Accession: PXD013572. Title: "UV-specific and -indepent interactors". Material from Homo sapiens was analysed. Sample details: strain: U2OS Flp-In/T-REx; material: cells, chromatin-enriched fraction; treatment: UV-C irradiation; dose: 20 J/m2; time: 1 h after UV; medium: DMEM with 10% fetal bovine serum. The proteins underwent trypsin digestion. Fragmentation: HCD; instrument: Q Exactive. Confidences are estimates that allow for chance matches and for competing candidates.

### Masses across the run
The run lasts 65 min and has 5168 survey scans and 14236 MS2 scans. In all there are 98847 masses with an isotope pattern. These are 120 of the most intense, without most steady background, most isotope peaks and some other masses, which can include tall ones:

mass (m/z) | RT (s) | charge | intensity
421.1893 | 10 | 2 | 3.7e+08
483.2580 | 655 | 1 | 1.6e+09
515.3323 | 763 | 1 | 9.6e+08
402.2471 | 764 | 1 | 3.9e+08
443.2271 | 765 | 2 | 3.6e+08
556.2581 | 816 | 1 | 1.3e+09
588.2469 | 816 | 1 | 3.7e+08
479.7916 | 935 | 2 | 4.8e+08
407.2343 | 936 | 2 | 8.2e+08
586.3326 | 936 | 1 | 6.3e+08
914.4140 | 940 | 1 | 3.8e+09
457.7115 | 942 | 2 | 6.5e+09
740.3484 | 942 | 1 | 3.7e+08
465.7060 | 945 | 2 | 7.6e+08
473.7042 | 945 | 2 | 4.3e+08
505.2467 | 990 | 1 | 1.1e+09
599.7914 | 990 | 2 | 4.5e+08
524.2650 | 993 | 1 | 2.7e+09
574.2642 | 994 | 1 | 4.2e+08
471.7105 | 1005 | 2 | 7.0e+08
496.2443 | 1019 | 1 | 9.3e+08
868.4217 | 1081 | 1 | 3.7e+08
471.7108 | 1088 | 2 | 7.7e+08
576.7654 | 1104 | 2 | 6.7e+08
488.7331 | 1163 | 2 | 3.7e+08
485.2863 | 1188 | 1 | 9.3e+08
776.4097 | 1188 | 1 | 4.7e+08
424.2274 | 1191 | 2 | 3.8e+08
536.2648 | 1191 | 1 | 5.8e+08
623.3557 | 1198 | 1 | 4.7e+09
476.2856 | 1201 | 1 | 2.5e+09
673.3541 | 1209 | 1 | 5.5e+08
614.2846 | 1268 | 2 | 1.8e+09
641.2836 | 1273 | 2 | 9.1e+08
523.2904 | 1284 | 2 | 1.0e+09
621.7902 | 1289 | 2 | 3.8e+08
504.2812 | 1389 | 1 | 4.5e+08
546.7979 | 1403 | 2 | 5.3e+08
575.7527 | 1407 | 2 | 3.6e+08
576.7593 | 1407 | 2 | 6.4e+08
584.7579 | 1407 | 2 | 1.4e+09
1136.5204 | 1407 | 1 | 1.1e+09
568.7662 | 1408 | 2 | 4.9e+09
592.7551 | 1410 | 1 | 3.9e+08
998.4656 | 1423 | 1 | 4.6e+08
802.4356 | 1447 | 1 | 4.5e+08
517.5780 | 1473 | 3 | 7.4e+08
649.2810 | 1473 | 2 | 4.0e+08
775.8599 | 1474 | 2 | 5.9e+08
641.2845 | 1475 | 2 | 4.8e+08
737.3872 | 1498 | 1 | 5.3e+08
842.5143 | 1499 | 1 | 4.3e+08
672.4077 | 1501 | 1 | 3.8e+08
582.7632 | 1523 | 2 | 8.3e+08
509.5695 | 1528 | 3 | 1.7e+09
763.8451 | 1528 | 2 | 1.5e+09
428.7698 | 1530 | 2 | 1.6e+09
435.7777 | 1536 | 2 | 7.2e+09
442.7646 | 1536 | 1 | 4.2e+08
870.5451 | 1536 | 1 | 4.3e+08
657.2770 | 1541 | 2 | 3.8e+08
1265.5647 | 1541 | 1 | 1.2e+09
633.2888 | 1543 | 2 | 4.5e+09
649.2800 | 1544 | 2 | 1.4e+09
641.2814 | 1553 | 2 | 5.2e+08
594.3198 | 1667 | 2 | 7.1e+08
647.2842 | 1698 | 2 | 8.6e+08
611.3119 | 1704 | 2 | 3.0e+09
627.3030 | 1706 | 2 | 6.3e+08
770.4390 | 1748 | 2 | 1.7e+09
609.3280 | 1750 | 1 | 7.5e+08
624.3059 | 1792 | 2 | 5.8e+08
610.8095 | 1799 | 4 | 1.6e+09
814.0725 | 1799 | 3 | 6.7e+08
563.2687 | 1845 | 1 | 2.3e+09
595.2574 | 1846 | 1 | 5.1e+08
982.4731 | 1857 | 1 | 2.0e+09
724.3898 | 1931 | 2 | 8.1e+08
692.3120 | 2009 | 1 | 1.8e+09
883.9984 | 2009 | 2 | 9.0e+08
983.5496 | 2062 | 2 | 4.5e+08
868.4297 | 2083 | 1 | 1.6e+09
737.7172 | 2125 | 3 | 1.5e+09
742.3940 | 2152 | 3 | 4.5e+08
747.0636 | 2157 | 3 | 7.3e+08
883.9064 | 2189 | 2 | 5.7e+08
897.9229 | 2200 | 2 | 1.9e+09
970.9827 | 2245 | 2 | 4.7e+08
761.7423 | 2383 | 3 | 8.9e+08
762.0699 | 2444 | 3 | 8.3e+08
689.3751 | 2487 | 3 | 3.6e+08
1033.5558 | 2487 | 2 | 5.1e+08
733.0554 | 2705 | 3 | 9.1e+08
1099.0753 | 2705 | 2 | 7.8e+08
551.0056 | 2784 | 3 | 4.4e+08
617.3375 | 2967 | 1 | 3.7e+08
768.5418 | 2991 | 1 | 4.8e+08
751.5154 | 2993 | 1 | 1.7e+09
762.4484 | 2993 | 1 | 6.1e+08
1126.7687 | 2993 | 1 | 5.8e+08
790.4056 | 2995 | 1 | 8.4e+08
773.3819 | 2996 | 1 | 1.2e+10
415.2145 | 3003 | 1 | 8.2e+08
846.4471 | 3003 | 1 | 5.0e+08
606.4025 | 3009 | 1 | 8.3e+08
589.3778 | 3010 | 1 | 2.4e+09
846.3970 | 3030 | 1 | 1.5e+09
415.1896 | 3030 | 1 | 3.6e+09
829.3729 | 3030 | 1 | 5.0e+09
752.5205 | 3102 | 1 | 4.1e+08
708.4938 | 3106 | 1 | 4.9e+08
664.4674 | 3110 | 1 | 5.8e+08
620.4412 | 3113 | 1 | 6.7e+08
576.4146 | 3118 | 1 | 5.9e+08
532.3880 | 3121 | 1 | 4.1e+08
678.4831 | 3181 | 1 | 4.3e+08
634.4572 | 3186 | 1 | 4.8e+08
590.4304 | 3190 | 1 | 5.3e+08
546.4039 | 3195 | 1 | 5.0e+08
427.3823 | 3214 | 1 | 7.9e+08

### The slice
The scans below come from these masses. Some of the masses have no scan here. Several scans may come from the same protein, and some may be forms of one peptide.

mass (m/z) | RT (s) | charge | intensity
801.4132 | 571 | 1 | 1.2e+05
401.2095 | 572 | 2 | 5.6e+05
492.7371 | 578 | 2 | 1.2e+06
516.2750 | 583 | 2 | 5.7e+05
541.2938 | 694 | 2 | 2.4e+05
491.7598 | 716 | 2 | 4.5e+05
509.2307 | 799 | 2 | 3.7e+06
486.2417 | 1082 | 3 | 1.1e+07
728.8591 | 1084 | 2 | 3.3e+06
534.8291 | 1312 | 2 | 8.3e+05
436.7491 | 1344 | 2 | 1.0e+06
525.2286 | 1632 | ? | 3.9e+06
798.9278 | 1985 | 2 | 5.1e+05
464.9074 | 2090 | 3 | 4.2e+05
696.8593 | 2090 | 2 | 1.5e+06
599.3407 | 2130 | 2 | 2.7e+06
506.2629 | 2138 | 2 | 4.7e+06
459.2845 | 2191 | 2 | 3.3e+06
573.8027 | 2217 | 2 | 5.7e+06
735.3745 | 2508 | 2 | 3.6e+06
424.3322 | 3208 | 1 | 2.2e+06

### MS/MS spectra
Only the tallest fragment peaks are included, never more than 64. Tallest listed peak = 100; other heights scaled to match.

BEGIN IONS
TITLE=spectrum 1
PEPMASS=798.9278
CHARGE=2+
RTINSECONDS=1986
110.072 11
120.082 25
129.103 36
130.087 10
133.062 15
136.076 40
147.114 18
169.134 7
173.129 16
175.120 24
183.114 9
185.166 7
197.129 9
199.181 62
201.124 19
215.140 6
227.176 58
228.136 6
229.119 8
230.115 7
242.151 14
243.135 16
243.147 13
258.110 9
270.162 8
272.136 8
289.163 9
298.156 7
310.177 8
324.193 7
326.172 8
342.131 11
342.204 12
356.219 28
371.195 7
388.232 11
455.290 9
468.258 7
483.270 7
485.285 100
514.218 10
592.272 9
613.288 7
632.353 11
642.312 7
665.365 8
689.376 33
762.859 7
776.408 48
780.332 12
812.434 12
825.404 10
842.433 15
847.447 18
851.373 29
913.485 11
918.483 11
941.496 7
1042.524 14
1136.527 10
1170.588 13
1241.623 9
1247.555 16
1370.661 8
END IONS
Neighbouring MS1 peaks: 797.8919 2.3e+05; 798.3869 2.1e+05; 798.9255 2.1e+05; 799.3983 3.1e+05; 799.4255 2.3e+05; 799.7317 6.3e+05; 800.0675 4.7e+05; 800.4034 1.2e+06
Best match: ILEAQETFYQQVK
Match confidence: almost certain, 99%
Peak identities: 147.114 is y1; 665.365 is y5; 812.434 is y6; 913.485 is y7; 1042.524 is y8; 1170.588 is y9; 1241.623 is y10; 1370.661 is y11; 227.176 is b2; 356.219 is b3; 129.103 is y1-H2O; 130.087 is y1-NH3; 199.181 is a2; 120.082 is imm F; 136.076 is imm Y

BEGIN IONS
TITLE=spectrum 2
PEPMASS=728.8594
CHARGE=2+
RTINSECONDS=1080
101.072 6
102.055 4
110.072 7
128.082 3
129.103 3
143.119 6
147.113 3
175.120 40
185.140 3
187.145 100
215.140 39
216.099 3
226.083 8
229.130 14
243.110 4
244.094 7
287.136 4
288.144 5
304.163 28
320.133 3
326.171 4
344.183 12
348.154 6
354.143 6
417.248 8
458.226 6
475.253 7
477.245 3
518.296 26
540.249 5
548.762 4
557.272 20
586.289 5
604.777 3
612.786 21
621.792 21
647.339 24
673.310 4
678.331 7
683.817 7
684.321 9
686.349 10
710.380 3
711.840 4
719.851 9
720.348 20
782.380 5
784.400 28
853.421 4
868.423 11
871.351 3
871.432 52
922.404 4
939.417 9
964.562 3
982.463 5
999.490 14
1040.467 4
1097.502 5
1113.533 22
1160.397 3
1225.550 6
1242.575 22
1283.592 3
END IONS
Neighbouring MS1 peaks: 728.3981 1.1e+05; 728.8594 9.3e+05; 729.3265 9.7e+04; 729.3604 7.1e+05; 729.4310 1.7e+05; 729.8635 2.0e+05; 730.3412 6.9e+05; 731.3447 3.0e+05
Best match: TLENQSHETLER
Match confidence: almost certain, 99%
Peak identities: 175.120 is y1; 304.163 is y2; 417.248 is y3; 518.296 is y4; 647.339 is y5; 784.400 is y6; 871.432 is y7; 999.490 is y8; 1113.533 is y9; 557.272 is y9++; 1242.575 is y10; 621.792 is y10++; 678.331 is y11++; 215.140 is b2; 344.183 is b3; 458.226 is b4; 586.289 is b5; 939.417 is b8; 1040.467 is b9; 287.136 is y2-NH3; 853.421 is y7-H2O; 982.463 is y8-NH3; 548.762 is y9-NH3++; 1225.550 is y10-NH3; 612.786 is y10-H2O++; 326.171 is b3-H2O; 187.145 is a2; 719.851 is precursor-H2O++; 720.348 is precursor-NH3++; 216.099 is int QS; 226.083 is int EN-H2O; 243.110 is int NQ; 244.094 is int EN; 354.143 is int SHE; 101.072 is imm Q; 102.055 is imm E; 110.072 is imm H

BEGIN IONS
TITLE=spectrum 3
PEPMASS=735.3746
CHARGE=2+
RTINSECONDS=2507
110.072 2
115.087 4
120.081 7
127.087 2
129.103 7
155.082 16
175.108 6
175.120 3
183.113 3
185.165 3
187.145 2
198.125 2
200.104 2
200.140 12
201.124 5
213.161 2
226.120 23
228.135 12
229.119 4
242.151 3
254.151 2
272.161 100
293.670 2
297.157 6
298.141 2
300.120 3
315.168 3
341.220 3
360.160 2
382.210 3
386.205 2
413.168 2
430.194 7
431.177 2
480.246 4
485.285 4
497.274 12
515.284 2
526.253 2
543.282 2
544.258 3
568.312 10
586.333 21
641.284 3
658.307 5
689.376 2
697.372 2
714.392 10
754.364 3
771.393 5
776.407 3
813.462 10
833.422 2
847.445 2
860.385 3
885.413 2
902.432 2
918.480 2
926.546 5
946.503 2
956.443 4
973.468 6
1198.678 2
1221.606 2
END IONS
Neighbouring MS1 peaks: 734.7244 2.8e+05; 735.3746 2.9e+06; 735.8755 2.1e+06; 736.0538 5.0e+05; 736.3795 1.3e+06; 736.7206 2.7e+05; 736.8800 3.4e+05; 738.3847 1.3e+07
Best match: NLSDIDLMAPQPGV
Match confidence: almost certain, 99%
Peak identities: 175.108 is y2; 272.161 is y3; 497.274 is y5; 568.312 is y6; 228.135 is b2; 315.168 is b3; 430.194 is b4; 543.282 is b5; 658.307 is b6; 771.393 is b7; 902.432 is b8; 973.468 is b9; 254.151 is y3-H2O; 382.210 is y4-H2O; 480.246 is y5-NH3; 297.157 is b3-H2O; 298.141 is b3-NH3; 413.168 is b4-NH3; 526.253 is b5-NH3; 641.284 is b6-NH3; 754.364 is b7-NH3; 885.413 is b8-NH3; 956.443 is b9-NH3; 200.140 is a2; 515.284 is a5; 127.087 is int PG-CO; 155.082 is int PG; 183.113 is int LS-H2O; 198.125 is int PQ-CO; 201.124 is int LS; 226.120 is int PQ; 229.119 is int DI; 360.160 is int DLM; 431.177 is int SDID

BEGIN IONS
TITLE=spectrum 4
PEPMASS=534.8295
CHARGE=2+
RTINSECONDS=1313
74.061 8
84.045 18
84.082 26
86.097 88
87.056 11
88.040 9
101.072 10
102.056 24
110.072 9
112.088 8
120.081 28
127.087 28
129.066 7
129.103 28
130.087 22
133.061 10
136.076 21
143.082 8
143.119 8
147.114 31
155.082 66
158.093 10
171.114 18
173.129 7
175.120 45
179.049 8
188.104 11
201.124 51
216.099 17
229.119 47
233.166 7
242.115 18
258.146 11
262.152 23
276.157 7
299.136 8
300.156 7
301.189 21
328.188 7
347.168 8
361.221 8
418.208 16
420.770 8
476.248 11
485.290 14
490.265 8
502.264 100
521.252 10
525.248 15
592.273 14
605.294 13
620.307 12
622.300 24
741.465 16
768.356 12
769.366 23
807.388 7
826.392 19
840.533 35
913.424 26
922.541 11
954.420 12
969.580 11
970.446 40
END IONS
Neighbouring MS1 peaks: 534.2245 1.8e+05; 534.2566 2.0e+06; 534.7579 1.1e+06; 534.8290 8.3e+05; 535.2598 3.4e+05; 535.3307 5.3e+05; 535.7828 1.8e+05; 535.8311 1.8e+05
Best match: VEVVRPLEK
Match confidence: almost certain, 98%
Peak identities: 147.114 is y1; 276.157 is y2; 741.465 is y6; 840.533 is y7; 420.770 is y7++; 969.580 is y8; 485.290 is y8++; 229.119 is b2; 328.188 is b3; 922.541 is b8; 129.103 is y1-H2O; 130.087 is y1-NH3; 258.146 is y2-H2O; 201.124 is a2; 84.045 is imm E-H2O; 84.082 is imm K-NH3; 86.097 is imm L/I; 102.056 is imm E; 112.088 is imm R-NH3

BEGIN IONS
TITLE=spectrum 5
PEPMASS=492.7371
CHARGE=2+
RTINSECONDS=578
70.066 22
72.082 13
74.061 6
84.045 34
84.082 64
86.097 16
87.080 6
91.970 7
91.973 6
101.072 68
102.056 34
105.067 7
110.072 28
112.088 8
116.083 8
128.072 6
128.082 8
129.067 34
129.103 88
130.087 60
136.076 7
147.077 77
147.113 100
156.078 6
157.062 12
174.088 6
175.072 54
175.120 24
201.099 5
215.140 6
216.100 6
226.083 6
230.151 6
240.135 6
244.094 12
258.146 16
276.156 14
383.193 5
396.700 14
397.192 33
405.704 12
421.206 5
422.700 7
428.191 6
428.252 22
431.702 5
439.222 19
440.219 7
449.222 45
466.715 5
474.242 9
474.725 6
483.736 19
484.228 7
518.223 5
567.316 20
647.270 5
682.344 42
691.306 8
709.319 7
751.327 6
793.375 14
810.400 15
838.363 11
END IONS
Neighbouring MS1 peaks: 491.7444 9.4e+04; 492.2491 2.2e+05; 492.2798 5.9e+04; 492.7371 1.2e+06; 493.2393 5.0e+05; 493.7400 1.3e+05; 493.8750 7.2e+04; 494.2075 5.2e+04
Best match: SSQDKYEK
Match confidence: almost certain, 99%
Peak identities: 147.113 is y1; 276.156 is y2; 439.222 is y3; 567.316 is y4; 682.344 is y5; 810.400 is y6; 405.704 is y6++; 449.222 is y7++; 175.072 is b2; 709.319 is b6; 838.363 is b7; 129.103 is y1-H2O; 130.087 is y1-NH3; 258.146 is y2-H2O; 421.206 is y3-H2O; 793.375 is y6-NH3; 396.700 is y6-H2O++; 397.192 is y6-NH3++; 440.219 is y7-H2O++; 157.062 is b2-H2O; 691.306 is b6-H2O; 147.077 is a2; 483.736 is precursor-H2O++; 484.228 is precursor-NH3++; 216.100 is int SQ; 244.094 is int QD; 84.045 is imm E-H2O; 84.082 is imm K-NH3; 101.072 is imm Q; 102.056 is imm E; 136.076 is imm Y

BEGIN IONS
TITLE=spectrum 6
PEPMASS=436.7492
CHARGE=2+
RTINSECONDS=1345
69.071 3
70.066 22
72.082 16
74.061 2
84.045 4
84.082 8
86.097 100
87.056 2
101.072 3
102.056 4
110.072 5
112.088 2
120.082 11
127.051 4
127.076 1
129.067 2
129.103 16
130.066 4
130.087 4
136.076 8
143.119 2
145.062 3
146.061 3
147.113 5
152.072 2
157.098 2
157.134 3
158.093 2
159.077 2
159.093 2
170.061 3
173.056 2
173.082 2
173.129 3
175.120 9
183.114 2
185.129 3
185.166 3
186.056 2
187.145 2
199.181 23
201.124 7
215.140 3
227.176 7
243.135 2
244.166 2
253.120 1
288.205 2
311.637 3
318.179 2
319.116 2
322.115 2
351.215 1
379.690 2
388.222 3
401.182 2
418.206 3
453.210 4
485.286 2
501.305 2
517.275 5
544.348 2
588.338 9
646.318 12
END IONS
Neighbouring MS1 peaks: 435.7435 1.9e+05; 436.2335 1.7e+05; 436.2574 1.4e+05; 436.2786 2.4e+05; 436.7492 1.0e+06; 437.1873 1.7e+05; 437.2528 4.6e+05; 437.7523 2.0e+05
Best match: LLEVNER
Match confidence: highly likely, 90%
Peak identities: 175.120 is y1; 418.206 is y3; 517.275 is y4; 646.318 is y5; 227.176 is b2; 158.093 is y1-NH3; 401.182 is y3-NH3; 199.181 is a2; 215.140 is int LE-CO; 243.135 is int LE; 72.082 is imm V; 84.045 is imm E-H2O; 86.097 is imm L/I; 87.056 is imm N; 102.056 is imm E; 112.088 is imm R-NH3

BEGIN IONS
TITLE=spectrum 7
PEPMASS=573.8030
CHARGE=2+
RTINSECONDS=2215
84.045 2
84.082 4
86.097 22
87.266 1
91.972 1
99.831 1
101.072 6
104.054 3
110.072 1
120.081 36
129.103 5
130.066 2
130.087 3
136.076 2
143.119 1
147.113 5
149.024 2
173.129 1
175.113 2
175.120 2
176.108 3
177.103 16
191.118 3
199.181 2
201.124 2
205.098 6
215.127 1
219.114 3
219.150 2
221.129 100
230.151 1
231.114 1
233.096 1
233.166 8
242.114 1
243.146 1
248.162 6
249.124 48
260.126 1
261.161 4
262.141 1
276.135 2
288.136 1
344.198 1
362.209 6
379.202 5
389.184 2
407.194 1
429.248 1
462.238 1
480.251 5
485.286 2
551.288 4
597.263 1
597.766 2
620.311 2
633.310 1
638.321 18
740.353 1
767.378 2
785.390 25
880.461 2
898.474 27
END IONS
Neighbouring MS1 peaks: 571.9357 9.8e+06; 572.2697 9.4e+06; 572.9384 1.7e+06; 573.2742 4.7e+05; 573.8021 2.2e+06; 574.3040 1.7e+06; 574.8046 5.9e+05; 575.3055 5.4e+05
Best match: TFLFSATMTK
Match confidence: almost certain, 99%
Peak identities: 147.113 is y1; 248.162 is y2; 379.202 is y3; 480.251 is y4; 551.288 is y5; 638.321 is y6; 785.390 is y7; 898.474 is y8; 249.124 is b2; 362.209 is b3; 129.103 is y1-H2O; 130.087 is y1-NH3; 230.151 is y2-H2O; 462.238 is y4-H2O; 620.311 is y6-H2O; 767.378 is y7-H2O; 880.461 is y8-H2O; 231.114 is b2-H2O; 344.198 is b3-H2O; 221.129 is a2; 233.096 is int TM; 233.166 is int FL-CO; 242.114 is int SAT-H2O; 260.126 is int SAT; 261.161 is int FL; 407.194 is int FSAT; 84.082 is imm K-NH3; 86.097 is imm L/I; 104.054 is imm M; 120.081 is imm F

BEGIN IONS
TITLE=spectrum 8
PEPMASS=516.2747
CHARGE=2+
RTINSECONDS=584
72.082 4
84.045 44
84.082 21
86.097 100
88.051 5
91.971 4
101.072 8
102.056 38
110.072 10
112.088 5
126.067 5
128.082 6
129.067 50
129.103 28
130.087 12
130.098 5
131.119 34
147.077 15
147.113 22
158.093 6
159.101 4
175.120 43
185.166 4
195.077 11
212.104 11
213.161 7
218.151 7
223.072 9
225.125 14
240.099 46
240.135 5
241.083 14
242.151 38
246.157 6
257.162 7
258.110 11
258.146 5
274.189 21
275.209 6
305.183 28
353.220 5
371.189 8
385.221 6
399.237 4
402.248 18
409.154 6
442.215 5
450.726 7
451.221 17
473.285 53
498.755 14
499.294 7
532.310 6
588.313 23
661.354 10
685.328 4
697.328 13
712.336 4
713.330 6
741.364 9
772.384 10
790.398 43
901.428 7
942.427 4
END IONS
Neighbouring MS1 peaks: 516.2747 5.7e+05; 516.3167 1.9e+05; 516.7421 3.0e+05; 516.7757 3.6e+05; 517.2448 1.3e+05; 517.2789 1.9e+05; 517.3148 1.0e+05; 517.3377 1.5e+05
Best match: LQEEEQKK
Match confidence: highly likely, 90%
Peak identities: 147.113 is y1; 275.209 is y2; 532.310 is y4; 661.354 is y5; 790.398 is y6; 242.151 is b2; 129.103 is y1-H2O; 130.087 is y1-NH3; 258.146 is y4-NH3++; 772.384 is y6-H2O; 901.428 is y7-NH3; 450.726 is y7-H2O++; 451.221 is y7-NH3++; 225.125 is b2-NH3; 84.045 is imm E-H2O; 84.082 is imm K-NH3; 86.097 is imm L/I; 101.072 is imm Q; 102.056 is imm E

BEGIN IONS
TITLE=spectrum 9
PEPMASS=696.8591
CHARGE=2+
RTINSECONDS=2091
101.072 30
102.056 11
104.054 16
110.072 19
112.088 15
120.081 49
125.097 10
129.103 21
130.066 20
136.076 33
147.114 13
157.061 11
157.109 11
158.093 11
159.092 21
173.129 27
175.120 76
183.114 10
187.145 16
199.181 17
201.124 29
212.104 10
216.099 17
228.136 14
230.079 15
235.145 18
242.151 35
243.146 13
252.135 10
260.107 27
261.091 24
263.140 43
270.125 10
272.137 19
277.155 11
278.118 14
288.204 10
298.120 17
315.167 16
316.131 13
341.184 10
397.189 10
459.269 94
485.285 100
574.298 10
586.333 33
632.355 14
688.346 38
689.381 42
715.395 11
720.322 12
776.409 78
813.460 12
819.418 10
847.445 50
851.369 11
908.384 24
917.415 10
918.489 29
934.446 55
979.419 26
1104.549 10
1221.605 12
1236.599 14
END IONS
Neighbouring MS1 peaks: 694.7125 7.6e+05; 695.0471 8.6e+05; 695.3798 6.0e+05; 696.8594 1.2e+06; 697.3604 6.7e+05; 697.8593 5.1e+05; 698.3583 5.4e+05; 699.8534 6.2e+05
Best match: RFWSLEDGLNR
Match confidence: almost certain, 99%
Peak identities: 175.120 is y1; 459.269 is y4; 574.298 is y5; 1236.599 is y10; 819.418 is b6; 934.446 is b7; 1104.549 is b9; 157.109 is y1-H2O; 158.093 is y1-NH3; 272.137 is y2-NH3; 917.415 is b7-NH3; 688.346 is precursor-NH3++; 102.056 is imm E; 112.088 is imm R-NH3; 120.081 is imm F; 159.092 is imm W

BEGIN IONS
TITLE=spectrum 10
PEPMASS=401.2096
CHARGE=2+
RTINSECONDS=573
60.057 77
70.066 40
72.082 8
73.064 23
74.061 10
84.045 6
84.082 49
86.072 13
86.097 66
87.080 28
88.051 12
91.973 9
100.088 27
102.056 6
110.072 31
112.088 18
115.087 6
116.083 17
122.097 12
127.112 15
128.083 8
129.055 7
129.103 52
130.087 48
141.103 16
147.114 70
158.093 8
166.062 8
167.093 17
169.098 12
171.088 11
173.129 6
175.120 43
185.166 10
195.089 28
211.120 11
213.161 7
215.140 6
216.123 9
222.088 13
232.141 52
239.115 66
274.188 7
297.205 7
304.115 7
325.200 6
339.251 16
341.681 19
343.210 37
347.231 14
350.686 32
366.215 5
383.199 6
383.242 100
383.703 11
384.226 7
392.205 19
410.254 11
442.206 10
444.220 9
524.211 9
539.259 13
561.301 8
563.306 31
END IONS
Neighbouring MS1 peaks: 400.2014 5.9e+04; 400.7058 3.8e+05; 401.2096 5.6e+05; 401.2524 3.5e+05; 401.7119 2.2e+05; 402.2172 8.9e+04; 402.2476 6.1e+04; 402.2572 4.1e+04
Best match: THTDSIK
Match confidence: almost certain, 98%
Peak identities: 147.114 is y1; 347.231 is y3; 563.306 is y5; 350.686 is y6++; 239.115 is b2; 129.103 is y1-H2O; 130.087 is y1-NH3; 341.681 is y6-H2O++; 524.211 is b5-H2O; 74.061 is a1; 211.120 is a2; 392.205 is precursor-H2O++; 304.115 is int TDS; 84.082 is imm K-NH3; 86.097 is imm L/I; 110.072 is imm H

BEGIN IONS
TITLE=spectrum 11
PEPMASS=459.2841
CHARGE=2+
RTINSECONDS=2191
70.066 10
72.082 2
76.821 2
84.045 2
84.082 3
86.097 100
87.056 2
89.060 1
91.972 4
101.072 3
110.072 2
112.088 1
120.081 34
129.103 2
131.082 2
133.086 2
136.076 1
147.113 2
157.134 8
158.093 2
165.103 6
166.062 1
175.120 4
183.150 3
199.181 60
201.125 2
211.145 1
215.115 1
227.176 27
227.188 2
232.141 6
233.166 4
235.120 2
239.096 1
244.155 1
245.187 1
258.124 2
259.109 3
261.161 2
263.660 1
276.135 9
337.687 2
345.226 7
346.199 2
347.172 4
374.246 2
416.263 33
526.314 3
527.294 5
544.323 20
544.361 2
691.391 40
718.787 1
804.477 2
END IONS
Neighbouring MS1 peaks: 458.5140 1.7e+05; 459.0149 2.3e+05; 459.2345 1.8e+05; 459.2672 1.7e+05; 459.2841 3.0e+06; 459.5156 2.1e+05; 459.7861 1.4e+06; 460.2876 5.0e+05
Best match: LLFQALGR
Match confidence: almost certain, 99%
Peak identities: 175.120 is y1; 232.141 is y2; 345.226 is y3; 416.263 is y4; 544.323 is y5; 691.391 is y6; 346.199 is y6++; 804.477 is y7; 227.176 is b2; 374.246 is b3; 158.093 is y1-NH3; 215.115 is y2-NH3; 527.294 is y5-NH3; 337.687 is y6-NH3++; 199.181 is a2; 233.166 is int LF-CO; 261.161 is int LF; 276.135 is int FQ; 347.172 is int FQA; 84.045 is imm Q-NH3; 86.097 is imm L/I; 101.072 is imm Q; 112.088 is imm R-NH3; 120.081 is imm F

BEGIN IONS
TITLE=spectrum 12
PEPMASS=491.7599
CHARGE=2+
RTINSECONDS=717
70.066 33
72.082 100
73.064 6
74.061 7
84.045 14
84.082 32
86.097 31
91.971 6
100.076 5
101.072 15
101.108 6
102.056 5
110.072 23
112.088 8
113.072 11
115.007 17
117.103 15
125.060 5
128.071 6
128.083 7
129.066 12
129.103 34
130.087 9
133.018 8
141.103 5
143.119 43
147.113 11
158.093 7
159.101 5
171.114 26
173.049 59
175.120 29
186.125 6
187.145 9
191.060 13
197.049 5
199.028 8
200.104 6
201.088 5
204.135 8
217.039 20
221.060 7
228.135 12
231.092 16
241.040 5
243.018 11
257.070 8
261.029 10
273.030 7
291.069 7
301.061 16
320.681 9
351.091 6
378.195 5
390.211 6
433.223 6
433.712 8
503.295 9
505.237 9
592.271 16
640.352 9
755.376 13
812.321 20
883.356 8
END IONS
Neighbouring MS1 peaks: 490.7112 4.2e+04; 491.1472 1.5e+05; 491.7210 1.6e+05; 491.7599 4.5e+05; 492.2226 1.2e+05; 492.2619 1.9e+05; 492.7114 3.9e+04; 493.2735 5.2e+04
Best match: VQDHIQSR
Match confidence: almost certain, 99%
Peak identities: 175.120 is y1; 390.211 is y3; 503.295 is y4; 640.352 is y5; 320.681 is y5++; 755.376 is y6; 378.195 is y6++; 228.135 is b2; 158.093 is y1-NH3; 433.223 is y7-H2O++; 433.712 is y7-NH3++; 72.082 is imm V; 84.045 is imm Q-NH3; 86.097 is imm L/I; 101.072 is imm Q; 110.072 is imm H; 112.088 is imm R-NH3

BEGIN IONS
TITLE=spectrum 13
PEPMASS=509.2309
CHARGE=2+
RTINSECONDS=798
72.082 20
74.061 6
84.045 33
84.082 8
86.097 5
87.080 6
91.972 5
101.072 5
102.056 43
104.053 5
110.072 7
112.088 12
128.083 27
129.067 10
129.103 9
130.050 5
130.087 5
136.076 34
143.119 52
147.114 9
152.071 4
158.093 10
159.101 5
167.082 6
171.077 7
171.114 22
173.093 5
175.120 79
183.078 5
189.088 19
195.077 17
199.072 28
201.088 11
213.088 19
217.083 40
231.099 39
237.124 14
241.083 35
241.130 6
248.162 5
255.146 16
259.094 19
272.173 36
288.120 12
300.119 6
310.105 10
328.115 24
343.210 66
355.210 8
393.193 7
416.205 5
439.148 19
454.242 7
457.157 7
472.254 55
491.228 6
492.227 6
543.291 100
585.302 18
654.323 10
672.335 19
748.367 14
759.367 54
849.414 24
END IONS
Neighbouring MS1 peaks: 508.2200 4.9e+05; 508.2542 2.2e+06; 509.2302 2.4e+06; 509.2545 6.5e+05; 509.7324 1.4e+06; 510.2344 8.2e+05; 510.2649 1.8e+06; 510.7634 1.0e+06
Best match: EESEAEAPR
Match confidence: almost certain, 99%
Peak identities: 175.120 is y1; 272.173 is y2; 343.210 is y3; 472.254 is y4; 543.291 is y5; 672.335 is y6; 759.367 is y7; 259.094 is b2; 158.093 is y1-NH3; 255.146 is y2-NH3; 454.242 is y4-H2O; 654.323 is y6-H2O; 241.083 is b2-H2O; 328.115 is b3-H2O; 457.157 is b4-H2O; 102.056 is a1; 231.099 is a2; 173.093 is int EA-CO; 183.078 is int EA-H2O; 189.088 is int ES-CO; 199.072 is int ES-H2O; 201.088 is int EA; 217.083 is int ES; 288.120 is int SEA; 84.045 is imm E-H2O; 112.088 is imm R-NH3

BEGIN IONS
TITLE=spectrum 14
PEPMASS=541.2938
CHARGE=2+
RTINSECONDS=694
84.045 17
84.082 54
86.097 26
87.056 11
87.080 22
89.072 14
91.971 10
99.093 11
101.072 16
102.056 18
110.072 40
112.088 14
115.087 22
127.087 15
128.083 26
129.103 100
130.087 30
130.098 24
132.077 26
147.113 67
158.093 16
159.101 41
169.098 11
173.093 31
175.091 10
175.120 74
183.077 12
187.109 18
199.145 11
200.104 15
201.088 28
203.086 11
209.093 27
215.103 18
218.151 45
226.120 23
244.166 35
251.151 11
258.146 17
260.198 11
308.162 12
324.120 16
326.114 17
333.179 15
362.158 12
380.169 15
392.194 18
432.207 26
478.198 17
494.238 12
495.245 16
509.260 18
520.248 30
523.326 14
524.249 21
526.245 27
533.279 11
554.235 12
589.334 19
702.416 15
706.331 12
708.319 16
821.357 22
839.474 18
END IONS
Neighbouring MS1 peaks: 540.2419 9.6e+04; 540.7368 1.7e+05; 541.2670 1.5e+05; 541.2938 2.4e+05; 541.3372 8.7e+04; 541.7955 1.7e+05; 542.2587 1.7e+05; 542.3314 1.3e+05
Best match: NQHLVSQQK
Match confidence: almost certain, 99%
Peak identities: 147.113 is y1; 589.334 is y5; 702.416 is y6; 839.474 is y7; 380.169 is b3; 129.103 is y1-H2O; 130.087 is y1-NH3; 258.146 is y2-NH3; 362.158 is b3-H2O; 87.056 is a1; 84.045 is imm Q-NH3; 84.082 is imm K-NH3; 86.097 is imm L/I; 101.072 is imm Q; 110.072 is imm H

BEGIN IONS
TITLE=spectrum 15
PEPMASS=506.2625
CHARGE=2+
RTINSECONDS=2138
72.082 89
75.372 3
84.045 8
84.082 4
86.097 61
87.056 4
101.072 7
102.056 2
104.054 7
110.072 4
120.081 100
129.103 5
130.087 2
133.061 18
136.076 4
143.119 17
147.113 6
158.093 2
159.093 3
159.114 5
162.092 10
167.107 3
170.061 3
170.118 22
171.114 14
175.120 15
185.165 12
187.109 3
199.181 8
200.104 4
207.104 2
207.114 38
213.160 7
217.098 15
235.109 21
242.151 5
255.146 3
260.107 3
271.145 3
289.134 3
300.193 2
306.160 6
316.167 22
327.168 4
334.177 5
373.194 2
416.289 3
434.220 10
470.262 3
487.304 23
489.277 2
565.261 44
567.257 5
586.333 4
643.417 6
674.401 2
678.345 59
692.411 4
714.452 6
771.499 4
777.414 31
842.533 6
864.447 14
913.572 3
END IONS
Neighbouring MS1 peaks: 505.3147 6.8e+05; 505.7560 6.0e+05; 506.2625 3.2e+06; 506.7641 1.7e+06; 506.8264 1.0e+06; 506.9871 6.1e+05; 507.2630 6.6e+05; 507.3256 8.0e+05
Best match: FSVLMQMR
Match confidence: almost certain, 99%
Peak identities: 175.120 is y1; 306.160 is y2; 434.220 is y3; 565.261 is y4; 678.345 is y5; 777.414 is y6; 864.447 is y7; 235.109 is b2; 334.177 is b3; 158.093 is y1-NH3; 289.134 is y2-NH3; 217.098 is b2-H2O; 316.167 is b3-H2O; 207.114 is a2; 159.114 is int SV-CO; 185.165 is int VL-CO; 187.109 is int SV; 213.160 is int VL; 260.107 is int MQ; 300.193 is int SVL; 373.194 is int LMQ; 72.082 is imm V; 84.045 is imm Q-NH3; 86.097 is imm L/I; 101.072 is imm Q; 104.054 is imm M; 120.081 is imm F
Likely co-fragmented peptide: VAAAVDLIIK, 2+, precursor 506.83. Ions: 147.113 is y1; 171.114 is b2; 242.151 is b3; 771.499 is y7; 842.533 is y8; 913.572 is y9

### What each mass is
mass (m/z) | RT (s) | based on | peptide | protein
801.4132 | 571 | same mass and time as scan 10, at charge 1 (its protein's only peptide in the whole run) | THTDSIK | EIF4E2 (rests on one peptide)
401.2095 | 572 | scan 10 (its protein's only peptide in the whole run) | THTDSIK | EIF4E2 (rests on one peptide)
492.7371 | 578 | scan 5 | SSQDKYEK | POLR1D
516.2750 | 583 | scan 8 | LQEEEQKK | -
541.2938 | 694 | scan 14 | NQHLVSQQK | TPR
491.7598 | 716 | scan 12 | VQDHIQSR | PFKFB1 (or a close relative)
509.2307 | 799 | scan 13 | EESEAEAPR | NES
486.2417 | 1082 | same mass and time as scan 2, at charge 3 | TLENQSHETLER | NES
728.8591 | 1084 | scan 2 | TLENQSHETLER | NES
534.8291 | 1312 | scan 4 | VEVVRPLEK | NES
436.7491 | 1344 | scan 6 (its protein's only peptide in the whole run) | LLEVNER | MRM2 (rests on one peptide)
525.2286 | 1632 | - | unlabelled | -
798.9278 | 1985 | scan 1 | ILEAQETFYQQVK | TINF2
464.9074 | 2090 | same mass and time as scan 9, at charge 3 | RFWSLEDGLNR | NUDT16L1
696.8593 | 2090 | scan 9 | RFWSLEDGLNR | NUDT16L1
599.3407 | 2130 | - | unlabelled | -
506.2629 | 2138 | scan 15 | FSVLMQMR | NUDT16L1
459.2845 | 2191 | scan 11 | LLFQALGR | FARSB
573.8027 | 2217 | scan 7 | TFLFSATMTK | DDX47
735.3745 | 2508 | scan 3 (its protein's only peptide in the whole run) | NLSDIDLMAPQPGV | TOMM6 (rests on one peptide)
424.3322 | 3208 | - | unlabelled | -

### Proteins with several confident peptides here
- Scans 2, 4 and 13: 3 peptides of Nestin (NES, P48681). These scans cover residues 559-570, 600-608 and 1173-1181 of its 1621 residues.
- Scans 9 and 15: 2 peptides of Tudor-interacting repair regulator protein (NUDT16L1, Q9BRJ7). These scans cover residues 48-55 and 70-80 of its 211 residues.